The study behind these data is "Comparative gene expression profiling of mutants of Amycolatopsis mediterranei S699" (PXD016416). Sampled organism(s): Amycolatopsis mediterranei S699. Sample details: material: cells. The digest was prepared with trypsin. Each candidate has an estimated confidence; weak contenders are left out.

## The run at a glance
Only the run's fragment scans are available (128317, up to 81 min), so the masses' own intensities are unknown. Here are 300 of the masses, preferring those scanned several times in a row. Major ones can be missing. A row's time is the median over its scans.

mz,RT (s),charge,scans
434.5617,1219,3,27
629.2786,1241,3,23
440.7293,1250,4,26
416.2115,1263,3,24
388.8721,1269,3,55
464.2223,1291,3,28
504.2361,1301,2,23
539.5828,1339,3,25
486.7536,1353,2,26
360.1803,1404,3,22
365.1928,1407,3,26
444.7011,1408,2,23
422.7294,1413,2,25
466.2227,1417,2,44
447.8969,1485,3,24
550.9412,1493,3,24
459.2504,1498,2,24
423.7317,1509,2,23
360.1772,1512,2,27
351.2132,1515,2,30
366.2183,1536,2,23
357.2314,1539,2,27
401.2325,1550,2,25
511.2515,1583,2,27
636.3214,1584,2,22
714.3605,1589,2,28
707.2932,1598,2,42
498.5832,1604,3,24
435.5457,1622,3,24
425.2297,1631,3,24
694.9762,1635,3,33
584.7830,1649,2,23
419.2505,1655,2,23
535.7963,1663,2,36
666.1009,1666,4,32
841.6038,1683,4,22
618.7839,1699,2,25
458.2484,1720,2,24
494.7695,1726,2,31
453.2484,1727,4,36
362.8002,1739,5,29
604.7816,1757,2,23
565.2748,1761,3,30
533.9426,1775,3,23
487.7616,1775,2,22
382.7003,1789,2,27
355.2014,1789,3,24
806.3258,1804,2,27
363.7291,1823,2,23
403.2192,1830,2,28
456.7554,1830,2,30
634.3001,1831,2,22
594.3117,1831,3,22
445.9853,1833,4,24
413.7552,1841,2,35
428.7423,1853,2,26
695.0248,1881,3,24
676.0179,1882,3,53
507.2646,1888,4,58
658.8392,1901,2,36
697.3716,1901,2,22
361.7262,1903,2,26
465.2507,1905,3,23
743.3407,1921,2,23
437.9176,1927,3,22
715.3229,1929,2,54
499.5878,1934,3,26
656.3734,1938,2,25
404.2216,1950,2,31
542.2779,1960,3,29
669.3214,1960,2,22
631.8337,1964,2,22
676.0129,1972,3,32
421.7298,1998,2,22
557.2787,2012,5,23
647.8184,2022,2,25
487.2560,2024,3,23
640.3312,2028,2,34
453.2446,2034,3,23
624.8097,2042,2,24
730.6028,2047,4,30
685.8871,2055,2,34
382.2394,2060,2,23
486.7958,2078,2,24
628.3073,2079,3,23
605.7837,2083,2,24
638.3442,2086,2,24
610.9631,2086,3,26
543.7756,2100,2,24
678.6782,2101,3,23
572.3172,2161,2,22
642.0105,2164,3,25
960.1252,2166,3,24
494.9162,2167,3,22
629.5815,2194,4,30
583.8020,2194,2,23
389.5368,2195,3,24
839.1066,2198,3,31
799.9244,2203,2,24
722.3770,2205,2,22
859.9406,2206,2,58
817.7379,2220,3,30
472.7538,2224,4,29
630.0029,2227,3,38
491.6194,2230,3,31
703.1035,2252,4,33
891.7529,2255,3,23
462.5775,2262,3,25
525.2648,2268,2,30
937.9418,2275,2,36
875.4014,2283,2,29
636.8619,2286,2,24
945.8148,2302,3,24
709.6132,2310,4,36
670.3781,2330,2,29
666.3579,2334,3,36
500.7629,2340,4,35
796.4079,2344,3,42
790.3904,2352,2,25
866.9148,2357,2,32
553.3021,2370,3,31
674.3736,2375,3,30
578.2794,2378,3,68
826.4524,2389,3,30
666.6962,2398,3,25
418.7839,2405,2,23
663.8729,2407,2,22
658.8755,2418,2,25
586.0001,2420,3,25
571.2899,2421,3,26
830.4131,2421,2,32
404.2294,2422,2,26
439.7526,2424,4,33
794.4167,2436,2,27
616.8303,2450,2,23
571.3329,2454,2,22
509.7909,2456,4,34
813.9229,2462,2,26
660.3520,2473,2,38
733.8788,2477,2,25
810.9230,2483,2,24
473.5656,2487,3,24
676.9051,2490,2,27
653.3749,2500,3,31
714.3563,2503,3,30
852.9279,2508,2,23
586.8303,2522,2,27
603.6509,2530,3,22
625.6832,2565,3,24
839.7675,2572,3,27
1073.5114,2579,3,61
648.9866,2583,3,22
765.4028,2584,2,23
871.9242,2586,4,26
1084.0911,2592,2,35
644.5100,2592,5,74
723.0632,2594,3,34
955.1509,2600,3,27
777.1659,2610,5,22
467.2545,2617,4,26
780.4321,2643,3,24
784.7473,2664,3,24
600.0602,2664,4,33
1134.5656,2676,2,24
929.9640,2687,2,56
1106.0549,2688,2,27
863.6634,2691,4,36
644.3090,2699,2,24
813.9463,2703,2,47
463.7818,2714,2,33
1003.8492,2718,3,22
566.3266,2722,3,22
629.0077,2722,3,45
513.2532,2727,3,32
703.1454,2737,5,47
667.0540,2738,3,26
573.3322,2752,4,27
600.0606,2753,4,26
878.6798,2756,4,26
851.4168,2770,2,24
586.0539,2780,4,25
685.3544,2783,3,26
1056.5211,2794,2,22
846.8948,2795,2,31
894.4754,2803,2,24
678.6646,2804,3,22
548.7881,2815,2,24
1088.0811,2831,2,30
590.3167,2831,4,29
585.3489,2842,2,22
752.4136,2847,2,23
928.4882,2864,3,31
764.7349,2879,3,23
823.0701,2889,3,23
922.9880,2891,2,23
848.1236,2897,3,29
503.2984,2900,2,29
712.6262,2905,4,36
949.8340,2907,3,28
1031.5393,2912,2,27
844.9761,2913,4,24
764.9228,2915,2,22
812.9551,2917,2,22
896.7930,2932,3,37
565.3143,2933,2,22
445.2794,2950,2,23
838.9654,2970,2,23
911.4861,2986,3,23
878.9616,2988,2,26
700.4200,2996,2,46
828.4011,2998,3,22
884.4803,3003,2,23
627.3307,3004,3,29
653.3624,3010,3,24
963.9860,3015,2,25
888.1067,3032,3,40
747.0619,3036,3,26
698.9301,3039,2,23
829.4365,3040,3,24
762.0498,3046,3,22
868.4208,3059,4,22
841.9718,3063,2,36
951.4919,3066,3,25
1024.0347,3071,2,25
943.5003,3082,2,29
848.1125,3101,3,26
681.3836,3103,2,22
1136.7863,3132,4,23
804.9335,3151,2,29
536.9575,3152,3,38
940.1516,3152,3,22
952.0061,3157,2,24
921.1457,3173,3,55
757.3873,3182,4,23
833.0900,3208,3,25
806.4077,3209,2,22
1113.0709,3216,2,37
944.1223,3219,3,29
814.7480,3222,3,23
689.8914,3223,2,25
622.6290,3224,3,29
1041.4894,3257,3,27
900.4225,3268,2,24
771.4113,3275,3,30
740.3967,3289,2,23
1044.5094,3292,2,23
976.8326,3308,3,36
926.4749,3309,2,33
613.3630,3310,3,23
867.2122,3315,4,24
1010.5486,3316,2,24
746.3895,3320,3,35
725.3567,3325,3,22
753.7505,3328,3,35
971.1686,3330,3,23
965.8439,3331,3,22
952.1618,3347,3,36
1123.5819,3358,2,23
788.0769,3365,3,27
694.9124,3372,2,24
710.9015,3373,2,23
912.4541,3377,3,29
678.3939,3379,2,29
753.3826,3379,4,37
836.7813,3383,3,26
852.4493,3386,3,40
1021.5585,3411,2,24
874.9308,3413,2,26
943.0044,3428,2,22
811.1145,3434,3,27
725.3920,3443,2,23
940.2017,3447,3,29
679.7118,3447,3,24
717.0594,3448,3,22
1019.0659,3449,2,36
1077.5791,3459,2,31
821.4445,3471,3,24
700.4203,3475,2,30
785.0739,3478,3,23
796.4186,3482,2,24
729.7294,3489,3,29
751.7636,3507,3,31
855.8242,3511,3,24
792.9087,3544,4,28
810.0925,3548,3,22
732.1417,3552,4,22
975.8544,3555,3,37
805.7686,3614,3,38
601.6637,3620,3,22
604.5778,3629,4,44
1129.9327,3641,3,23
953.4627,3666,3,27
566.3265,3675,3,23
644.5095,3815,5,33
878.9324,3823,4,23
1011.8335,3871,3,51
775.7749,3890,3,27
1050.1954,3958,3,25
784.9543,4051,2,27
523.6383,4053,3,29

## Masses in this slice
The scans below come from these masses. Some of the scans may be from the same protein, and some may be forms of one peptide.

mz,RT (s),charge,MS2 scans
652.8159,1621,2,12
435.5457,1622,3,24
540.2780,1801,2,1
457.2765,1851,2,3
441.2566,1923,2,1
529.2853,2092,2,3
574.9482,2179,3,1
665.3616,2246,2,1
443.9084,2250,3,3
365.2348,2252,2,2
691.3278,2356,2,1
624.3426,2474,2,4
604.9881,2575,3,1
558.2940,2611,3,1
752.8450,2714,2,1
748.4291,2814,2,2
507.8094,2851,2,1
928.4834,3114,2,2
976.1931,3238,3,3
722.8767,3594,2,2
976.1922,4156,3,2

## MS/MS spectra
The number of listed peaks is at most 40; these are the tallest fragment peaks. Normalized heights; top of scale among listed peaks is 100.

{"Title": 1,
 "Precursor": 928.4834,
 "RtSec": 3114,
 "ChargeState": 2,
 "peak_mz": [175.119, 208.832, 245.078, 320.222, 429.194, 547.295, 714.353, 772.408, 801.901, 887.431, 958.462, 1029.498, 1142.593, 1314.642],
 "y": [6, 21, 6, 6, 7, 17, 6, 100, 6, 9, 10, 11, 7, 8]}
Annotated peaks: y1 +R at 175.119, y5 at 547.295, y8 +PGA at 772.408, y9 +D at 887.431, y10 +A at 958.462, y11 +A at 1029.498, y12 +L at 1142.593, b4 at 429.194, b7 +LTA at 714.353
Matches:
- AIDELTALAADPGAPFAGR (90%)

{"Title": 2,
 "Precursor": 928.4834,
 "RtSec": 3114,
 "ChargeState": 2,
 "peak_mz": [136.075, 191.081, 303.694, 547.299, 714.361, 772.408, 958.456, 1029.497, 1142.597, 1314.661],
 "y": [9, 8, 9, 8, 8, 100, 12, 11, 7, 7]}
The same precursor as scan 1 and at about the same time. Recurring here: that scan's b7, y5, y8, y10, y11 and y12.
Annotated peaks: y5 at 547.299, y8 +PGA at 772.408, y10 +AD at 958.456, y11 +A at 1029.497, y12 +L at 1142.597, y14 +TA at 1314.661, b7 at 714.361
Matches:
- AIDELTALAADPGAPFAGR (90%)

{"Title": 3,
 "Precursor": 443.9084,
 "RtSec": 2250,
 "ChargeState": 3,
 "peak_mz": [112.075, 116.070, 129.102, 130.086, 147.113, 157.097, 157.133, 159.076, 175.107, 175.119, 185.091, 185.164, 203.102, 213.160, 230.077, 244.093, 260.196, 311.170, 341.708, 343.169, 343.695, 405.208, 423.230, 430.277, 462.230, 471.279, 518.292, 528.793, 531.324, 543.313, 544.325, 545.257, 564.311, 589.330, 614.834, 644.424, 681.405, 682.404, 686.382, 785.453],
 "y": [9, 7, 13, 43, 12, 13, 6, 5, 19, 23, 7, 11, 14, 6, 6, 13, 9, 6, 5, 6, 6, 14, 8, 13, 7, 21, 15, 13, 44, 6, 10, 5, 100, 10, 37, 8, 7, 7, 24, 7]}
Annotated peaks: y1 +R at 175.119, y3 +TE at 405.208, y4 +L at 518.292, y5 +A at 589.330, y6 +P at 686.382, y6^2+ at 343.695, y7 +V at 785.453, y8^2+ +R at 471.279, y9^2+ +D at 528.793, y10^2+ +A at 564.311, y11^2+ +T at 614.834, b2 +TT at 203.102, b2-H2O at 185.091, a2 at 175.107
Matches:
- TTADRVPALTER (99%)

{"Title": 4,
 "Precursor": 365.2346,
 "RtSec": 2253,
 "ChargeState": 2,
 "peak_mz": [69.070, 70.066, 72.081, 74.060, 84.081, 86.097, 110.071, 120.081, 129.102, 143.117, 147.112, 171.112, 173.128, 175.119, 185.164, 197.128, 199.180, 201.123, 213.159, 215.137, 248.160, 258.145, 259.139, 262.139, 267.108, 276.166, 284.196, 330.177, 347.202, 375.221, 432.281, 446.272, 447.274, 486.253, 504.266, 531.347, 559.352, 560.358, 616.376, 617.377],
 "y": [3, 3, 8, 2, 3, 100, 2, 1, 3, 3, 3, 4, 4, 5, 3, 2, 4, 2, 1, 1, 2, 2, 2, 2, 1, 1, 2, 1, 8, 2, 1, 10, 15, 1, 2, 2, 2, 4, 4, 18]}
Annotated peaks: y1 +R at 175.119, y2 +T at 276.166, y3 +A at 347.202, y4 +V at 446.272, y5 +I at 559.352, y6 +G at 616.376, b2 +LG at 171.112, b3 +I at 284.196, y2-NH3 at 259.139, y3-NH3 at 330.177, a2 at 143.117, int(IV-CO) at 185.164, int(IV) at 213.159, Imm-V at 72.081, Imm-T at 74.060, Imm-L/I at 86.097
Matches:
- LGIVATR (95%)

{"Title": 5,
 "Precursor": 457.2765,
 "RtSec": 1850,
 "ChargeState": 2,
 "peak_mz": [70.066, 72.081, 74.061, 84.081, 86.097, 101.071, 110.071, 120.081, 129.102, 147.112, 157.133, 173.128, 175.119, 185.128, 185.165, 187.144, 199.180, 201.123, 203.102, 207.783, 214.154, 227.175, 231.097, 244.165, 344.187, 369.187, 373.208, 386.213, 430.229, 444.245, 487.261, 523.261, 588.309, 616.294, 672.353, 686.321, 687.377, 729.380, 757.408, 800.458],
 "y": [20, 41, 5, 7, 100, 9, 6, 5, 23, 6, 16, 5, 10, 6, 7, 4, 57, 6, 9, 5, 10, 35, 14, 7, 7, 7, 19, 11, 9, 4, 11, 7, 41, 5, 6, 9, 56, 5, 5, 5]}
Annotated peaks: y1 +R at 175.119, y3 +PN at 386.213, y4 +T at 487.261, y5 +T at 588.309, y6 +V at 687.377, y6^2+ at 344.187, y7 +L at 800.458, b2 +LL at 227.175, y3-NH3 at 369.187, a2 at 199.180, int(VT-CO) at 173.128, int(VT) at 201.123, int(TT) at 203.102, Imm-P at 70.066, Imm-V at 72.081, Imm-T at 74.061, Imm-L/I at 86.097
Matches:
- LLVTTPNR (99%)

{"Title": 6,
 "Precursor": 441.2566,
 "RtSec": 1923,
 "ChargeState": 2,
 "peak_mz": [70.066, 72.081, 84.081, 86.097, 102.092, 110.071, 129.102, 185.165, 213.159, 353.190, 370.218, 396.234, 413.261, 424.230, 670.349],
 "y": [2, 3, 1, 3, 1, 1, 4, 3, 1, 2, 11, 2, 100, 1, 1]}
Annotated peaks: none made
Matches: no confident match

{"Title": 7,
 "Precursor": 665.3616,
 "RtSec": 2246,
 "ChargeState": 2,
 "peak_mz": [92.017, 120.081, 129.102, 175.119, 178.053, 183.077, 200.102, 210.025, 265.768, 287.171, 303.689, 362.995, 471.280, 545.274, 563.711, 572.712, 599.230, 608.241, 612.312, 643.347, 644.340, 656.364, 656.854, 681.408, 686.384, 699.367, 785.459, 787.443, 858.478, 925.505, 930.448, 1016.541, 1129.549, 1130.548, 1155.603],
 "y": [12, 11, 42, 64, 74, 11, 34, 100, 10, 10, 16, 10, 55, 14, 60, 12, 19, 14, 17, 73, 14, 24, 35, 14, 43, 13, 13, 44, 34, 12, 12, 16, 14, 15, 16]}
Same neutral mass as scan 3, in a different charge state and at about the same time. Shared peaks include that scan's y1, y6, y7 and y8^2+.
Annotated peaks: y1 +R at 175.119, y6 at 686.384, y7 +V at 785.459, y8^2+ +R at 471.280, b5 at 545.274, b6 +V at 644.340, b9 +PAL at 925.505, b11 +TE at 1155.603, precursor-H2O^2+ at 656.364, precursor-NH3^2+ at 656.854
Matches:
- TTADRVPALTER (90%)

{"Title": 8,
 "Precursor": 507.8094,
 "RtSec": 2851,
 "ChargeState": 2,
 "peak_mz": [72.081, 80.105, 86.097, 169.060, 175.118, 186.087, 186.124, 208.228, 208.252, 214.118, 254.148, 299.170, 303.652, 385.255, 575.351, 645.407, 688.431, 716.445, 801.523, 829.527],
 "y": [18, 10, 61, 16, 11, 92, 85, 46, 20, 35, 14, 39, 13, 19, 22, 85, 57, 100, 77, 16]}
Annotated peaks: y1 +R at 175.118, y3 +PI at 385.255, y5 +FL at 645.407, y6 +A at 716.445, y7 +L at 829.527, b2 +AN at 186.087, b3 +L at 299.170, b2-NH3 at 169.060, Imm-L/I at 86.097
Matches:
- ANLAFLPIR (99%)

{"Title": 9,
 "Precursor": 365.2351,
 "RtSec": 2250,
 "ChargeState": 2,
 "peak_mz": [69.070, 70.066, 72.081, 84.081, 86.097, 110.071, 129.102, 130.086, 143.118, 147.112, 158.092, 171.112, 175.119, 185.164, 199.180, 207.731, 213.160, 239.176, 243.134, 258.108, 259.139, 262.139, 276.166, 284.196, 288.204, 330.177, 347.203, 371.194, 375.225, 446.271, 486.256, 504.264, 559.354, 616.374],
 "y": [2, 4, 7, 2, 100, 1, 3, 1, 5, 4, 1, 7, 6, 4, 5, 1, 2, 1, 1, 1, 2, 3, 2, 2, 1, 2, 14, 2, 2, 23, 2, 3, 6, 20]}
Same precursor as scan 4 and at about the same time. Recurring here: scan 4's b2, b3, y1, y2, y3, y4, y5 and y6.
Annotated peaks: y1 +R at 175.119, y2 +T at 276.166, y3 +A at 347.203, y4 +V at 446.271, y5 +I at 559.354, y6 +G at 616.374, b2 +LG at 171.112, b3 +I at 284.196, y1-NH3 at 158.092, y2-NH3 at 259.139, y3-NH3 at 330.177, a2 at 143.118, int(IV-CO) at 185.164, int(IV) at 213.160, Imm-V at 72.081, Imm-L/I at 86.097
Matches:
- LGIVATR (95%)

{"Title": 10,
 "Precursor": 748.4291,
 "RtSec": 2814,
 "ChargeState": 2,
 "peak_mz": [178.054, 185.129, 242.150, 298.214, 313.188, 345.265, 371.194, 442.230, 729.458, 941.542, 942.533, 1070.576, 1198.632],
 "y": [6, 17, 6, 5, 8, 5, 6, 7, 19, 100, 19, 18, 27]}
Annotated peaks: y7 at 729.458, y9 +PD at 941.542, y10 +E at 1070.576, y12 +GA at 1198.632, b2 +LA at 185.129, b3 +I at 298.214, int(AIG) at 242.150, int(AIGA) at 313.188, int(IGAE) at 371.194
Matches:
- LAIGAEPDGTLVALR (90%)

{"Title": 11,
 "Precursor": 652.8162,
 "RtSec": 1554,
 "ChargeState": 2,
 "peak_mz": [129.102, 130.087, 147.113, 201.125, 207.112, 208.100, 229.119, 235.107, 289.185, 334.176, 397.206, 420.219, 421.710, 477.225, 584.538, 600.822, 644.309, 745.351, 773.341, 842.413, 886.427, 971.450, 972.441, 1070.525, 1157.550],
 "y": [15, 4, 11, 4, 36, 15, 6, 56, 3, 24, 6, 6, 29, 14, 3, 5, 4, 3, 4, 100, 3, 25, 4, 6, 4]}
Annotated peaks: y4 at 420.219, y6 +SH at 644.309, y7 +T at 745.351, y8 +P at 842.413, y8^2+ at 421.710, y9 +E at 971.450, y10 +V at 1070.525, b2 +SF at 235.107, b3 +V at 334.176, y9-H2O^2+ at 477.225, a2 at 207.112, int(VE-CO) at 201.125, int(VE) at 229.119
Matches:
- SFVEPTSHGTSR (99%)

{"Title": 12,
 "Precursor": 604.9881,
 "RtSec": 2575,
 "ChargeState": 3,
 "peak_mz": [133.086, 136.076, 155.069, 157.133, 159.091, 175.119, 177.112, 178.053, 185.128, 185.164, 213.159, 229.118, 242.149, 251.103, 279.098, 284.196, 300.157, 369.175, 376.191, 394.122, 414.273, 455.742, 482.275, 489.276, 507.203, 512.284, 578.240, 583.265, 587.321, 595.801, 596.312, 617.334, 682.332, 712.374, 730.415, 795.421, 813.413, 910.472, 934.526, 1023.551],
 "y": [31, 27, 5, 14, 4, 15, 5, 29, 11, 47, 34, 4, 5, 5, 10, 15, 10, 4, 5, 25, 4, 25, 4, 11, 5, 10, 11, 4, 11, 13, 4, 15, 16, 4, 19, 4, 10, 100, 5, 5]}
Annotated peaks: y1 +R at 175.119, y4 +HVA at 482.275, y6 +TE at 712.374, y7 +T at 813.413, y8 +P at 910.472, y8^2+ at 455.742, y9 +I at 1023.551, y9^2+ at 512.284, b2 +VL at 213.159, b3 +A at 284.196, y7-H2O at 795.421, a2 at 185.164, int(LA-CO) at 157.133, int(LA) at 185.128, int(LD) at 229.118, int(DY-CO) at 251.103, int(DY) at 279.098, int(ALD) at 300.157, int(DYD) at 394.122, Imm-Y at 136.076
Matches:
- VLALDYDIPTTEHVAR (99%)

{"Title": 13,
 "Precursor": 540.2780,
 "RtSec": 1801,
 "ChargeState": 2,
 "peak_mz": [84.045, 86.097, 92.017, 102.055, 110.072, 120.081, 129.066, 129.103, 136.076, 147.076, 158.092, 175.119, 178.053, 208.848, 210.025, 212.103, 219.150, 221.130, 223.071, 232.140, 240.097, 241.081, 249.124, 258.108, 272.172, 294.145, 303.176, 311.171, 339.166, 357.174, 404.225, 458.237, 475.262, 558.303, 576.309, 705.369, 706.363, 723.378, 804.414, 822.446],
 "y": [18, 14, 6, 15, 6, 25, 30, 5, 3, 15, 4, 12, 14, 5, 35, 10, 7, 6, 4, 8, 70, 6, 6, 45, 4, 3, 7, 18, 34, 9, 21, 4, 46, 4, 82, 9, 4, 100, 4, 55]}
Annotated peaks: y1 +R at 175.119, y2 +G at 232.140, y3 +A at 303.176, y4 +T at 404.225, y5 +A at 475.262, y6 +T at 576.309, y7 +F at 723.378, y8 +V at 822.446, b2 +EQ at 258.108, b3 +V at 357.174, y1-NH3 at 158.092, y5-NH3 at 458.237, y6-H2O at 558.303, y7-H2O at 705.369, b2-H2O at 240.097, b2-NH3 at 241.081, b3-H2O at 339.166, a1 at 102.055, int(AG) at 129.066, int(FT-CO) at 221.130, int(FT) at 249.124, Imm-E-H2O at 84.045, Imm-F at 120.081
Matches:
- EQVFTATAGR (99%)

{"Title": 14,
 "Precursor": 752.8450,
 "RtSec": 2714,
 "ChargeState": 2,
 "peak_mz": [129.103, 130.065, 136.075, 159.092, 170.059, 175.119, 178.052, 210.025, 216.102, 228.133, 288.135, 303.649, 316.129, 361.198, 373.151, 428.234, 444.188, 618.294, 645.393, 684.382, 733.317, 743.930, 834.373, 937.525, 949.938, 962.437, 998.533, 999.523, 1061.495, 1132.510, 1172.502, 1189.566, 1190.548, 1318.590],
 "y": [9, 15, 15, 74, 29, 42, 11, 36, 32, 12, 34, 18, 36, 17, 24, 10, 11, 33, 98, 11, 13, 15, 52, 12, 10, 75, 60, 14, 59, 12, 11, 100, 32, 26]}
Annotated peaks: y1 +R at 175.119, y2 +W at 361.198, y4 +QE at 618.294, y5 +D at 733.317, y6 +T at 834.373, y7 +Q at 962.437, y8 +V at 1061.495, y10 +GA at 1189.566, y11 +E at 1318.590, b2 +WE at 316.129, b3 +G at 373.151, b4 +A at 444.188, a2 at 288.135, int(VQ) at 228.133, Imm-W at 159.092
Matches:
- WEGAVQTDQEWR (99%)

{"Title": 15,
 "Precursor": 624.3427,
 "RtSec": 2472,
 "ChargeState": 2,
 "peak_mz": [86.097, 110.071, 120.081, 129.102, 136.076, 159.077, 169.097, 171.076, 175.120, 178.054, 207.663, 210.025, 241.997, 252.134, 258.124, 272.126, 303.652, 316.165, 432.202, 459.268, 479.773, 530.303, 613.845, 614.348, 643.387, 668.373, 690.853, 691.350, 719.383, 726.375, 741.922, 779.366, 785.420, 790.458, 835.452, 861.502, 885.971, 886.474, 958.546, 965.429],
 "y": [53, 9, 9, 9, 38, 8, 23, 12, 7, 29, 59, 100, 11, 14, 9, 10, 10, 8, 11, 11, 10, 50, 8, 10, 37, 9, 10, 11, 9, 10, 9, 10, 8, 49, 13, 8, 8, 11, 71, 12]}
Annotated peaks: y1 +R at 175.120, y5 at 459.268, y6 +A at 530.303, y7 +L at 643.387, y8 +F at 790.458, y9 +A at 861.502, y10 +P at 958.546, y10^2+ at 479.773, b2-H2O at 171.076, b3-H2O at 272.126, int(PA) at 169.097, int(PAF) at 316.165, Imm-L/I at 86.097, Imm-F at 120.081
Matches:
- TSTPAFLAAAAAR (99%)

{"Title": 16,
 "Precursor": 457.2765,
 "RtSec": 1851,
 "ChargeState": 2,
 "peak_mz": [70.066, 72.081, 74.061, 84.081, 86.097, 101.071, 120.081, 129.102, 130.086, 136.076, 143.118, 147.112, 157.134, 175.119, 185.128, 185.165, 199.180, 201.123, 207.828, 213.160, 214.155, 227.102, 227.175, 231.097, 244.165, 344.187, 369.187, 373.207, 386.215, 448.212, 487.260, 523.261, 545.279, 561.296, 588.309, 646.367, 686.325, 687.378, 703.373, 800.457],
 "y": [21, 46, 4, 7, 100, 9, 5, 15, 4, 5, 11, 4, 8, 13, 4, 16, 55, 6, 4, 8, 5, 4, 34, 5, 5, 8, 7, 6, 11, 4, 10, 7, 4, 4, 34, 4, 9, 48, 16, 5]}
Same precursor as scan 5 and at about the same time. Recurring here: that scan's b2, y1, y3, y4, y5, y6 and y7.
Annotated peaks: y1 +R at 175.119, y3 +PN at 386.215, y4 +T at 487.260, y5 +T at 588.309, y6 +V at 687.378, y7 +L at 800.457, b2 +LL at 227.175, y3-NH3 at 369.187, a2 at 199.180, int(LV-CO) at 185.165, int(VT) at 201.123, int(LV) at 213.160, Imm-P at 70.066, Imm-V at 72.081, Imm-T at 74.061, Imm-L/I at 86.097
Matches:
- LLVTTPNR (99%)

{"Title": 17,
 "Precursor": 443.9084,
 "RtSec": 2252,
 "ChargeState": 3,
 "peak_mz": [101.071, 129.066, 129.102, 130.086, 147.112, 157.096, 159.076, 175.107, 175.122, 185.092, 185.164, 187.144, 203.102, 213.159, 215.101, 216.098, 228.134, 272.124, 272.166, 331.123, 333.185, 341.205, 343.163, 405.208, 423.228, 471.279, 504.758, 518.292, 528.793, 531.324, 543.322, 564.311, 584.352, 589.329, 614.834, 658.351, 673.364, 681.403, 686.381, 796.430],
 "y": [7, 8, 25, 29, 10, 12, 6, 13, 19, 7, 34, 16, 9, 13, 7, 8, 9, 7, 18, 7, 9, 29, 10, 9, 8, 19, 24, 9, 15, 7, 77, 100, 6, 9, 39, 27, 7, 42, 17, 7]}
The same precursor as scan 3 and at about the same time. Recurring here: scan 3's y3, y4, y5, y6, y8^2+, y9^2+, y10^2+ and y11^2+.
Annotated peaks: y3 +TER at 405.208, y4 +L at 518.292, y5 +A at 589.329, y6 +P at 686.381, y8^2+ +RV at 471.279, y9^2+ +D at 528.793, y10^2+ +A at 564.311, y11^2+ +T at 614.834, b2 +TT at 203.102, b2-H2O at 185.092, a2 at 175.107
Matches:
- TTADRVPALTER (99%)

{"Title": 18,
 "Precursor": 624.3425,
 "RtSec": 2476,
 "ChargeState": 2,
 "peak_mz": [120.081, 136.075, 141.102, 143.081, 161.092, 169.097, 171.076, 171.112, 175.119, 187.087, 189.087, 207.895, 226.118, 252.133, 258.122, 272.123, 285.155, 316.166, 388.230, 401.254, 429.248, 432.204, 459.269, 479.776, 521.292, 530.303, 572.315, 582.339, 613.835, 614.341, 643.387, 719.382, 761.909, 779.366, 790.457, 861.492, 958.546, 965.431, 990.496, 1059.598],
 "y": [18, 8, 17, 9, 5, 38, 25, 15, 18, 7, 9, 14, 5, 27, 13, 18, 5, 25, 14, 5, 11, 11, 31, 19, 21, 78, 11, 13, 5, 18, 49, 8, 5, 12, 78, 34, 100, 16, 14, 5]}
The same precursor as scan 15 and at about the same time. The peaks in common include scan 15's y1, y5, y6, y7, y8, y9, y10 and y10^2+.
Annotated peaks: y1 +R at 175.119, y4 +AAA at 388.230, y5 +A at 459.269, y6 +A at 530.303, y7 +L at 643.387, y8 +F at 790.457, y9 +A at 861.492, y10 +P at 958.546, y10^2+ at 479.776, y11 +T at 1059.598, b2 +TS at 189.087, y11-H2O^2+ at 521.292, b2-H2O at 171.076, b3-H2O at 272.123, a2 at 161.092, int(PA-CO) at 141.102, int(AA) at 143.081, int(PA) at 169.097, int(AAAA) at 285.155, int(PAF) at 316.166, int(PAFL) at 429.248, Imm-F at 120.081
Matches:
- TSTPAFLAAAAAR (99%)

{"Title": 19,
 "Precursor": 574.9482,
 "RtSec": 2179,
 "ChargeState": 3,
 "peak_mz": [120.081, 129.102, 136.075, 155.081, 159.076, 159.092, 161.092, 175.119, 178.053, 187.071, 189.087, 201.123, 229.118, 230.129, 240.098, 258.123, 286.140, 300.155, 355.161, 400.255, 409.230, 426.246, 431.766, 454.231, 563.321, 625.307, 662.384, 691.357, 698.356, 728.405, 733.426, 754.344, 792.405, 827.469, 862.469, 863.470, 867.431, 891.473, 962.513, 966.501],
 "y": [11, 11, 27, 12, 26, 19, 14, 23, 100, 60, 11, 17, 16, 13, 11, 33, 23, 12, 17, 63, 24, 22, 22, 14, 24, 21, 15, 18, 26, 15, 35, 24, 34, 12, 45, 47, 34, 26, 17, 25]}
Annotated peaks: y1 +R at 175.119, y3 +PH at 409.230, y5 +SE at 625.307, y6 +E at 754.344, y7 +L at 867.431, y8 +V at 966.501, b2 +TS at 189.087, a2 at 161.092
Matches:
- TSDPEQVVLESEPHR (99%)

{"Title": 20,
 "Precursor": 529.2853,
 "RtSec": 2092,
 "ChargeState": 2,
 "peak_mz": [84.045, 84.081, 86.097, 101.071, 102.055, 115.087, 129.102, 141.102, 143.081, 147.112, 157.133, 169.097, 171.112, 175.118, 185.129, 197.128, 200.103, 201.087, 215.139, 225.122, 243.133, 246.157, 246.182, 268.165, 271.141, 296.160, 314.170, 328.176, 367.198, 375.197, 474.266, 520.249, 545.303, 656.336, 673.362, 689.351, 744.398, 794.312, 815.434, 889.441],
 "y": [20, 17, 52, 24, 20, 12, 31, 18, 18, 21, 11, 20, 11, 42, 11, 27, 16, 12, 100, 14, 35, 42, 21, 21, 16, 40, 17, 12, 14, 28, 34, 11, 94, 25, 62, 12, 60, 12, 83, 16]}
Annotated peaks: y1 +R at 175.118, y2 +A at 246.157, y3 +E at 375.197, y4 +V at 474.266, y5 +A at 545.303, y6 +Q at 673.362, y7 +A at 744.398, y8 +A at 815.434, b2 +EL at 243.133, b3 +A at 314.170, y6-NH3 at 656.336, y6-H2O^2+ at 328.176, b2-H2O at 225.122, b3-H2O at 296.160, b4-H2O at 367.198, a1 at 102.055, a2 at 215.139, int(AA-CO) at 115.087, int(AA) at 143.081, int(LA-CO) at 157.133, int(AV) at 171.112, int(LA) at 185.129, int(AQ) at 200.103, int(EA) at 201.087, int(AAQ) at 271.141, Imm-E-H2O at 84.045, Imm-L/I at 86.097, Imm-Q at 101.071
Matches:
- ELAAQAVEAR (99%)

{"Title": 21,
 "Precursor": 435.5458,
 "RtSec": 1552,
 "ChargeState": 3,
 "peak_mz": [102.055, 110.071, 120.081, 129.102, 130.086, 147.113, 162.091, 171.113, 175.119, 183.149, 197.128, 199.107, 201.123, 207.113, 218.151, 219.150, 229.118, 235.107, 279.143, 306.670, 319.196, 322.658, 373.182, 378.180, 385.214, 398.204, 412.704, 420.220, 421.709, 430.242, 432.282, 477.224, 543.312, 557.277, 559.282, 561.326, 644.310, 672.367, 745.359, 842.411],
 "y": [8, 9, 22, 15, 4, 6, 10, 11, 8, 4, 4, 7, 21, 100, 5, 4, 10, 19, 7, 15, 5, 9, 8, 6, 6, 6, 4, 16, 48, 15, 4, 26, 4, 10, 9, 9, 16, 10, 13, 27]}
The same neutral mass as scan 11, at another charge and at about the same time. The peaks in common include that scan's b2, y4, y6, y7, y8 and y8^2+.
Annotated peaks: y1 +R at 175.119, y4 +GTS at 420.220, y5 +H at 557.277, y5^2+ at 279.143, y6 +S at 644.310, y6^2+ at 322.658, y7 +T at 745.359, y7^2+ at 373.182, y8 +P at 842.411, y8^2+ at 421.709, b2 +SF at 235.107, y8-H2O^2+ at 412.704, y9-H2O^2+ at 477.224, a2 at 207.113, int(PT-CO) at 171.113, int(PT) at 199.107, int(VE-CO) at 201.123, int(VE) at 229.118, Imm-E at 102.055, Imm-H at 110.071, Imm-F at 120.081
Matches:
- SFVEPTSHGTSR (99%)

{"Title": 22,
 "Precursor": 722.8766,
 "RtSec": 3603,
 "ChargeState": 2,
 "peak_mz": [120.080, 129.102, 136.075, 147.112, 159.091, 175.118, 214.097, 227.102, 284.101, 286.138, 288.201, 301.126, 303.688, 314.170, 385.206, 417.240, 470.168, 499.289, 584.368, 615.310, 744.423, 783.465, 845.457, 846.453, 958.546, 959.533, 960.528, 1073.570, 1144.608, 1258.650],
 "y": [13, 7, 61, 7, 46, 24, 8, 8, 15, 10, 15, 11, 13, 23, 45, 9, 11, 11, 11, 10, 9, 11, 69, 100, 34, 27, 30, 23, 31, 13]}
Annotated peaks: y1 +R at 175.118, y3 +LE at 417.240, y6 +DVL at 744.423, y7 +T at 845.457, y8 +I at 958.546, y9 +D at 1073.570, y10 +A at 1144.608, y11 +N at 1258.650, b2 +WN at 301.126, b2-NH3 at 284.101, Imm-W at 159.091
Matches:
- WNADITDVLLER (99%)

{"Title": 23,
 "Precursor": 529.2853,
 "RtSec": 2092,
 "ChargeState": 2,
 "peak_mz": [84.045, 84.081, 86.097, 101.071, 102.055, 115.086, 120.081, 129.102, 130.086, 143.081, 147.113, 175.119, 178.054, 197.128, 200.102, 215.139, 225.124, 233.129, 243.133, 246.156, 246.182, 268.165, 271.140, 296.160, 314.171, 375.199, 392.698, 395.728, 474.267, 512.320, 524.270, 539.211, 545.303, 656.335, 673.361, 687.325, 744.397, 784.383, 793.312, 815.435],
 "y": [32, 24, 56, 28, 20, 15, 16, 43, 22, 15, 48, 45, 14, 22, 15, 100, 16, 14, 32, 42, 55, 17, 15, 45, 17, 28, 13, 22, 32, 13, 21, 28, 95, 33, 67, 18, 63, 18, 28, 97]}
The same precursor as scan 20 and at about the same time. Recurring here: scan 20's y1, y2, y3, y4, y5, y6, y7 and y8.
Annotated peaks: y1 +R at 175.119, y2 +A at 246.156, y3 +E at 375.199, y4 +V at 474.267, y5 +A at 545.303, y6 +Q at 673.361, y7 +A at 744.397, y8 +A at 815.435, b2 +EL at 243.133, b3 +A at 314.171, y6-NH3 at 656.335, b2-H2O at 225.124, b3-H2O at 296.160, a1 at 102.055, a2 at 215.139, int(AA-CO) at 115.086, int(AA) at 143.081, int(AQ) at 200.102, int(AAQ) at 271.140, Imm-E-H2O at 84.045, Imm-L/I at 86.097, Imm-Q at 101.071
Matches:
- ELAAQAVEAR (99%)

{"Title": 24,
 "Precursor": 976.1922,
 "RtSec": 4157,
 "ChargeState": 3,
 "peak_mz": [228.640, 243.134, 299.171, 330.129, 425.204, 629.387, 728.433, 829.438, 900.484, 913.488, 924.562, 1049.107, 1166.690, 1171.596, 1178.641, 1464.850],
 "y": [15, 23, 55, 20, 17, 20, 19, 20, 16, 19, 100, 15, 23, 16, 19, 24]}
Annotated peaks: y7 at 728.433, y9 +PV at 924.562, y11 +EL at 1166.690, y15 at 1464.850, y21^2+ at 1049.107, b3 +EAE at 330.129, b4-H2O at 425.204, int(EL) at 243.134, int(VAQ) at 299.171
Matches:
- EAELEEEPTVVHVAGAVELPVVAQALAR (60%)

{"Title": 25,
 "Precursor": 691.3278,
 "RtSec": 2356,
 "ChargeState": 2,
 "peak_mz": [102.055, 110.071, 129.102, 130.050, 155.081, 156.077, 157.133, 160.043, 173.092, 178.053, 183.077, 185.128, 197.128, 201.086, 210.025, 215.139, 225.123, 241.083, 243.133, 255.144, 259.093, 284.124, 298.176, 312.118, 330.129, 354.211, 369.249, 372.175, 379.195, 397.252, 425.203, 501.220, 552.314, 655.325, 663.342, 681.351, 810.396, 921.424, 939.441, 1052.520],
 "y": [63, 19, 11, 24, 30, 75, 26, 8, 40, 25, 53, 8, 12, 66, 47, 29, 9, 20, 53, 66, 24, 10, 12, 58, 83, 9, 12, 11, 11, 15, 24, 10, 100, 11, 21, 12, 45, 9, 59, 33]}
Annotated peaks: y1 +H at 156.077, y2 +V at 255.144, y3 +V at 354.211, y5 +PT at 552.314, y6 +E at 681.351, y7 +E at 810.396, y8 +E at 939.441, y9 +L at 1052.520, b2 +EA at 201.086, b3 +E at 330.129, y6-H2O at 663.342, y8-H2O at 921.424, b2-H2O at 183.077, b3-H2O at 312.118, b4-H2O at 425.203, a1 at 102.055, a2 at 173.092, int(EL-CO) at 215.139, int(EL-H2O) at 225.123, int(EE-H2O) at 241.083, int(EL) at 243.133, int(EE) at 259.093, int(PTV) at 298.176, int(ELE) at 372.175, int(ELEE) at 501.220, Imm-H at 110.071
Matches:
- EAELEEEPTVVH (99%)

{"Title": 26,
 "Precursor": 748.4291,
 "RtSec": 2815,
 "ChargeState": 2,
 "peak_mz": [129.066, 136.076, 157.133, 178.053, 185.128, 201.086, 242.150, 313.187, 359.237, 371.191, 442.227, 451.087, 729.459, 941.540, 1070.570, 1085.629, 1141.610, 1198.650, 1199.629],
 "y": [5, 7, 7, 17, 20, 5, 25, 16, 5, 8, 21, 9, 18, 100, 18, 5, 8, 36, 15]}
The same precursor as scan 10 and at about the same time. Shared peaks include that scan's b2, y7, y9, y10 and y12.
Annotated peaks: y3 +ALR at 359.237, y7 at 729.459, y9 +PD at 941.540, y10 +E at 1070.570, y11 +A at 1141.610, y12 +G at 1198.650, b2 +LA at 185.128, a2 at 157.133, int(GA) at 129.066, int(AE) at 201.086, int(AIG) at 242.150, int(AIGA) at 313.187, int(IGAE) at 371.191
Matches:
- LAIGAEPDGTLVALR (99%)

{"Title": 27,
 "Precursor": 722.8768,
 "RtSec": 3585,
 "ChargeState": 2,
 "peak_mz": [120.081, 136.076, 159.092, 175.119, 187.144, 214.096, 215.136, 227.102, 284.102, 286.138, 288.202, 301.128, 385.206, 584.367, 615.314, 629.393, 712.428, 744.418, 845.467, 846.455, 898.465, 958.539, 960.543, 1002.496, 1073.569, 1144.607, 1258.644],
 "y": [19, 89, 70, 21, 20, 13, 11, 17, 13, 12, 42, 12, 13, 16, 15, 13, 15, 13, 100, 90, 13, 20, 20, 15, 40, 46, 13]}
The same precursor as scan 22 and at about the same time. Recurring here: that scan's b2, y1, y6, y7, y8, y9, y10 and y11.
Annotated peaks: y1 +R at 175.119, y5 at 629.393, y6 +D at 744.418, y7 +T at 845.467, y8 +I at 958.539, y9 +D at 1073.569, y10 +A at 1144.607, y11 +N at 1258.644, b2 +WN at 301.128, b2-NH3 at 284.102, int(IT-CO) at 187.144, int(IT) at 215.136, Imm-W at 159.092
Matches:
- WNADITDVLLER (99%)

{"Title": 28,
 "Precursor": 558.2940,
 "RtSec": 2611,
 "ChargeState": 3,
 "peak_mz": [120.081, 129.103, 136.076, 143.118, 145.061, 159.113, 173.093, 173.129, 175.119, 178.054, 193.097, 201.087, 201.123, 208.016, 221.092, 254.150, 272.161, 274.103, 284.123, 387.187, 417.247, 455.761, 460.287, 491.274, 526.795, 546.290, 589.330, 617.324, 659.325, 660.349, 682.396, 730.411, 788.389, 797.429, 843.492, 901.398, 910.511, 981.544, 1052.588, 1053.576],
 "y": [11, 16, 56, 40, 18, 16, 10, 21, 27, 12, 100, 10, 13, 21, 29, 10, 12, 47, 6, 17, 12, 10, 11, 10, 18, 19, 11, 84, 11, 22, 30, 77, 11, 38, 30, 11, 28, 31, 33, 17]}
Annotated peaks: y1 +R at 175.119, y6 at 682.396, y7 +D at 797.429, y8 +L at 910.511, y8^2+ at 455.761, y9 +A at 981.544, y9^2+ at 491.274, y10 +A at 1052.588, y10^2+ at 526.795, b2 +GY at 221.092, a2 at 193.097, int(AT) at 173.093, int(TV-CO) at 173.129, int(EA) at 201.087, int(TV) at 201.123, int(ATV-H2O) at 254.150, int(ATV) at 272.161, Imm-Y at 136.076
Matches:
- GYEATVAALDSAHVLR (90%)
Probably co-isolated: SGELLAELER/2 at m/z 558.80, with b2 at 145.061, b3 at 274.103, b4 at 387.187, y3 at 417.247, y4 at 546.290, y5 at 617.324, y6 at 730.411, y7 at 843.492

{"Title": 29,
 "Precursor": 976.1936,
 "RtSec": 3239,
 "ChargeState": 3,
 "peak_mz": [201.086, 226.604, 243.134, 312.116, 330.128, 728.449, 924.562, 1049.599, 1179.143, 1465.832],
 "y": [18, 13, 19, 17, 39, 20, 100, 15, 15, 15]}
Annotated peaks: y7 at 728.449, y9 +PV at 924.562, b2 +EA at 201.086, b3 +E at 330.128, b3-H2O at 312.116, int(EL) at 243.134
Matches:
- EAELEEEPTVVHVAGAVELPVVAQALAR (60%)

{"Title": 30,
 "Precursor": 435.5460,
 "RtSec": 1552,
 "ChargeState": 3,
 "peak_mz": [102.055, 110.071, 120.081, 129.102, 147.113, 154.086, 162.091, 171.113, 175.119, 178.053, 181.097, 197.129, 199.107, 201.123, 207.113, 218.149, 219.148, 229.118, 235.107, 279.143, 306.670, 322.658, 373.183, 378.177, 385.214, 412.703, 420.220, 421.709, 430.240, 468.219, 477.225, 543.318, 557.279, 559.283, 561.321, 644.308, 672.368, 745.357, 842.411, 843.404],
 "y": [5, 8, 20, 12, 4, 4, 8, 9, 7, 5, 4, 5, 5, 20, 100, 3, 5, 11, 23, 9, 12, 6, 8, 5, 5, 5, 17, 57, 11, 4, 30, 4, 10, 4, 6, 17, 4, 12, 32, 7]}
Same precursor as scan 21 and at about the same time. Recurring here: that scan's y5, y5^2+, y6, y6^2+, y7, y7^2+, y8 and y8^2+.
Annotated peaks: y1 +R at 175.119, y4 +GTS at 420.220, y5 +H at 557.279, y5^2+ at 279.143, y6 +S at 644.308, y6^2+ at 322.658, y7 +T at 745.357, y7^2+ at 373.183, y8 +P at 842.411, y8^2+ at 421.709, b2 +SF at 235.107, y8-H2O^2+ at 412.703, y9-H2O^2+ at 477.225, a2 at 207.113, int(PT-CO) at 171.113, int(PT-H2O) at 181.097, int(PT) at 199.107, int(VE-CO) at 201.123, int(VE) at 229.118, Imm-E at 102.055, Imm-H at 110.071, Imm-F at 120.081
Matches:
- SFVEPTSHGTSR (99%)

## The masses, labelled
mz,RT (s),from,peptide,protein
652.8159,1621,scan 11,SFVEPTSHGTSR,Carbon-monoxide dehydrogenase large subunit (A0A9R0U8I4)
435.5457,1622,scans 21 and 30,SFVEPTSHGTSR,Carbon-monoxide dehydrogenase large subunit (A0A9R0U8I4)
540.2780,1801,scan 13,EQVFTATAGR,Carbon-monoxide dehydrogenase large subunit (A0A9R0U8I4)
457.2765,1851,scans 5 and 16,LLVTTPNR,Methyltransferase (A0A9R0NT74)
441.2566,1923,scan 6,unknown,-
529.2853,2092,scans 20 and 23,ELAAQAVEAR,Periplasmic divalent cation tolerance protein (A0A9R0NZZ0)
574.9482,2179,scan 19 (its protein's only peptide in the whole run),TSDPEQVVLESEPHR,ArsR family transcriptional regulator (A0A9R0P4W0) (rests on one peptide)
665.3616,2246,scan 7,TTADRVPALTER,Periplasmic divalent cation tolerance protein (A0A9R0NZZ0)
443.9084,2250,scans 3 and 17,TTADRVPALTER,Periplasmic divalent cation tolerance protein (A0A9R0NZZ0)
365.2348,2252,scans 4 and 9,LGIVATR,ribH
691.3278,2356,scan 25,EAELEEEPTVVH,ribH
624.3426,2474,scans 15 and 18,TSTPAFLAAAAAR,Carbon-monoxide dehydrogenase large subunit (A0A9R0U8I4)
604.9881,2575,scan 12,VLALDYDIPTTEHVAR,Methyltransferase (A0A9R0NT74)
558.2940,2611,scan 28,GYEATVAALDSAHVLR,ribH
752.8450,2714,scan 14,WEGAVQTDQEWR,Periplasmic divalent cation tolerance protein (A0A9R0NZZ0)
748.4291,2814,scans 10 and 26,LAIGAEPDGTLVALR,Carbon-monoxide dehydrogenase large subunit (A0A9R0U8I4)
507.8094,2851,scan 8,ANLAFLPIR,Methyltransferase (A0A9R0NT74)
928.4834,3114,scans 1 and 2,AIDELTALAADPGAPFAGR,Carbon-monoxide dehydrogenase large subunit (A0A9R0U8I4)
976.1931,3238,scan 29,EAELEEEPTVVHVAGAVELPVVAQALAR (uncertain),"ribH, if the peptide is right"
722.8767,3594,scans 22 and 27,WNADITDVLLER,ribH
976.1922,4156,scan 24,EAELEEEPTVVHVAGAVELPVVAQALAR (uncertain),"ribH, if the peptide is right"

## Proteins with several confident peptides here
- Scans 1, 2, 10, 11, 13, 15, 18, 21, 26 and 30: 5 peptides of Carbon-monoxide dehydrogenase large subunit (RAM_15460, A0A9R0U8I4). These scans cover residues 239-251, 264-273, 280-294, 306-317 and 516-534 of its 724 residues.
- Scans 3, 7, 14, 17, 20 and 23: 3 peptides of Periplasmic divalent cation tolerance protein (RAM_26325, A0A9R0NZZ0). These scans cover residues 20-29, 46-57 and 62-73 of its 109 residues.
- Scans 4, 9, 22, 25, 27 and 28: 4 peptides of 6,7-dimethyl-8-ribityllumazine synthase (ribH, A0A9R0U867). These scans cover residues 21-39, 46-57 and 141-156 of its 168 residues. Scans 24 and 29 may belong here too.
- Scans 5, 8, 12 and 16: 3 peptides of Methyltransferase (RAM_08385, A0A9R0NT74). These scans cover residues 69-84, 94-102 and 138-145 of its 257 residues.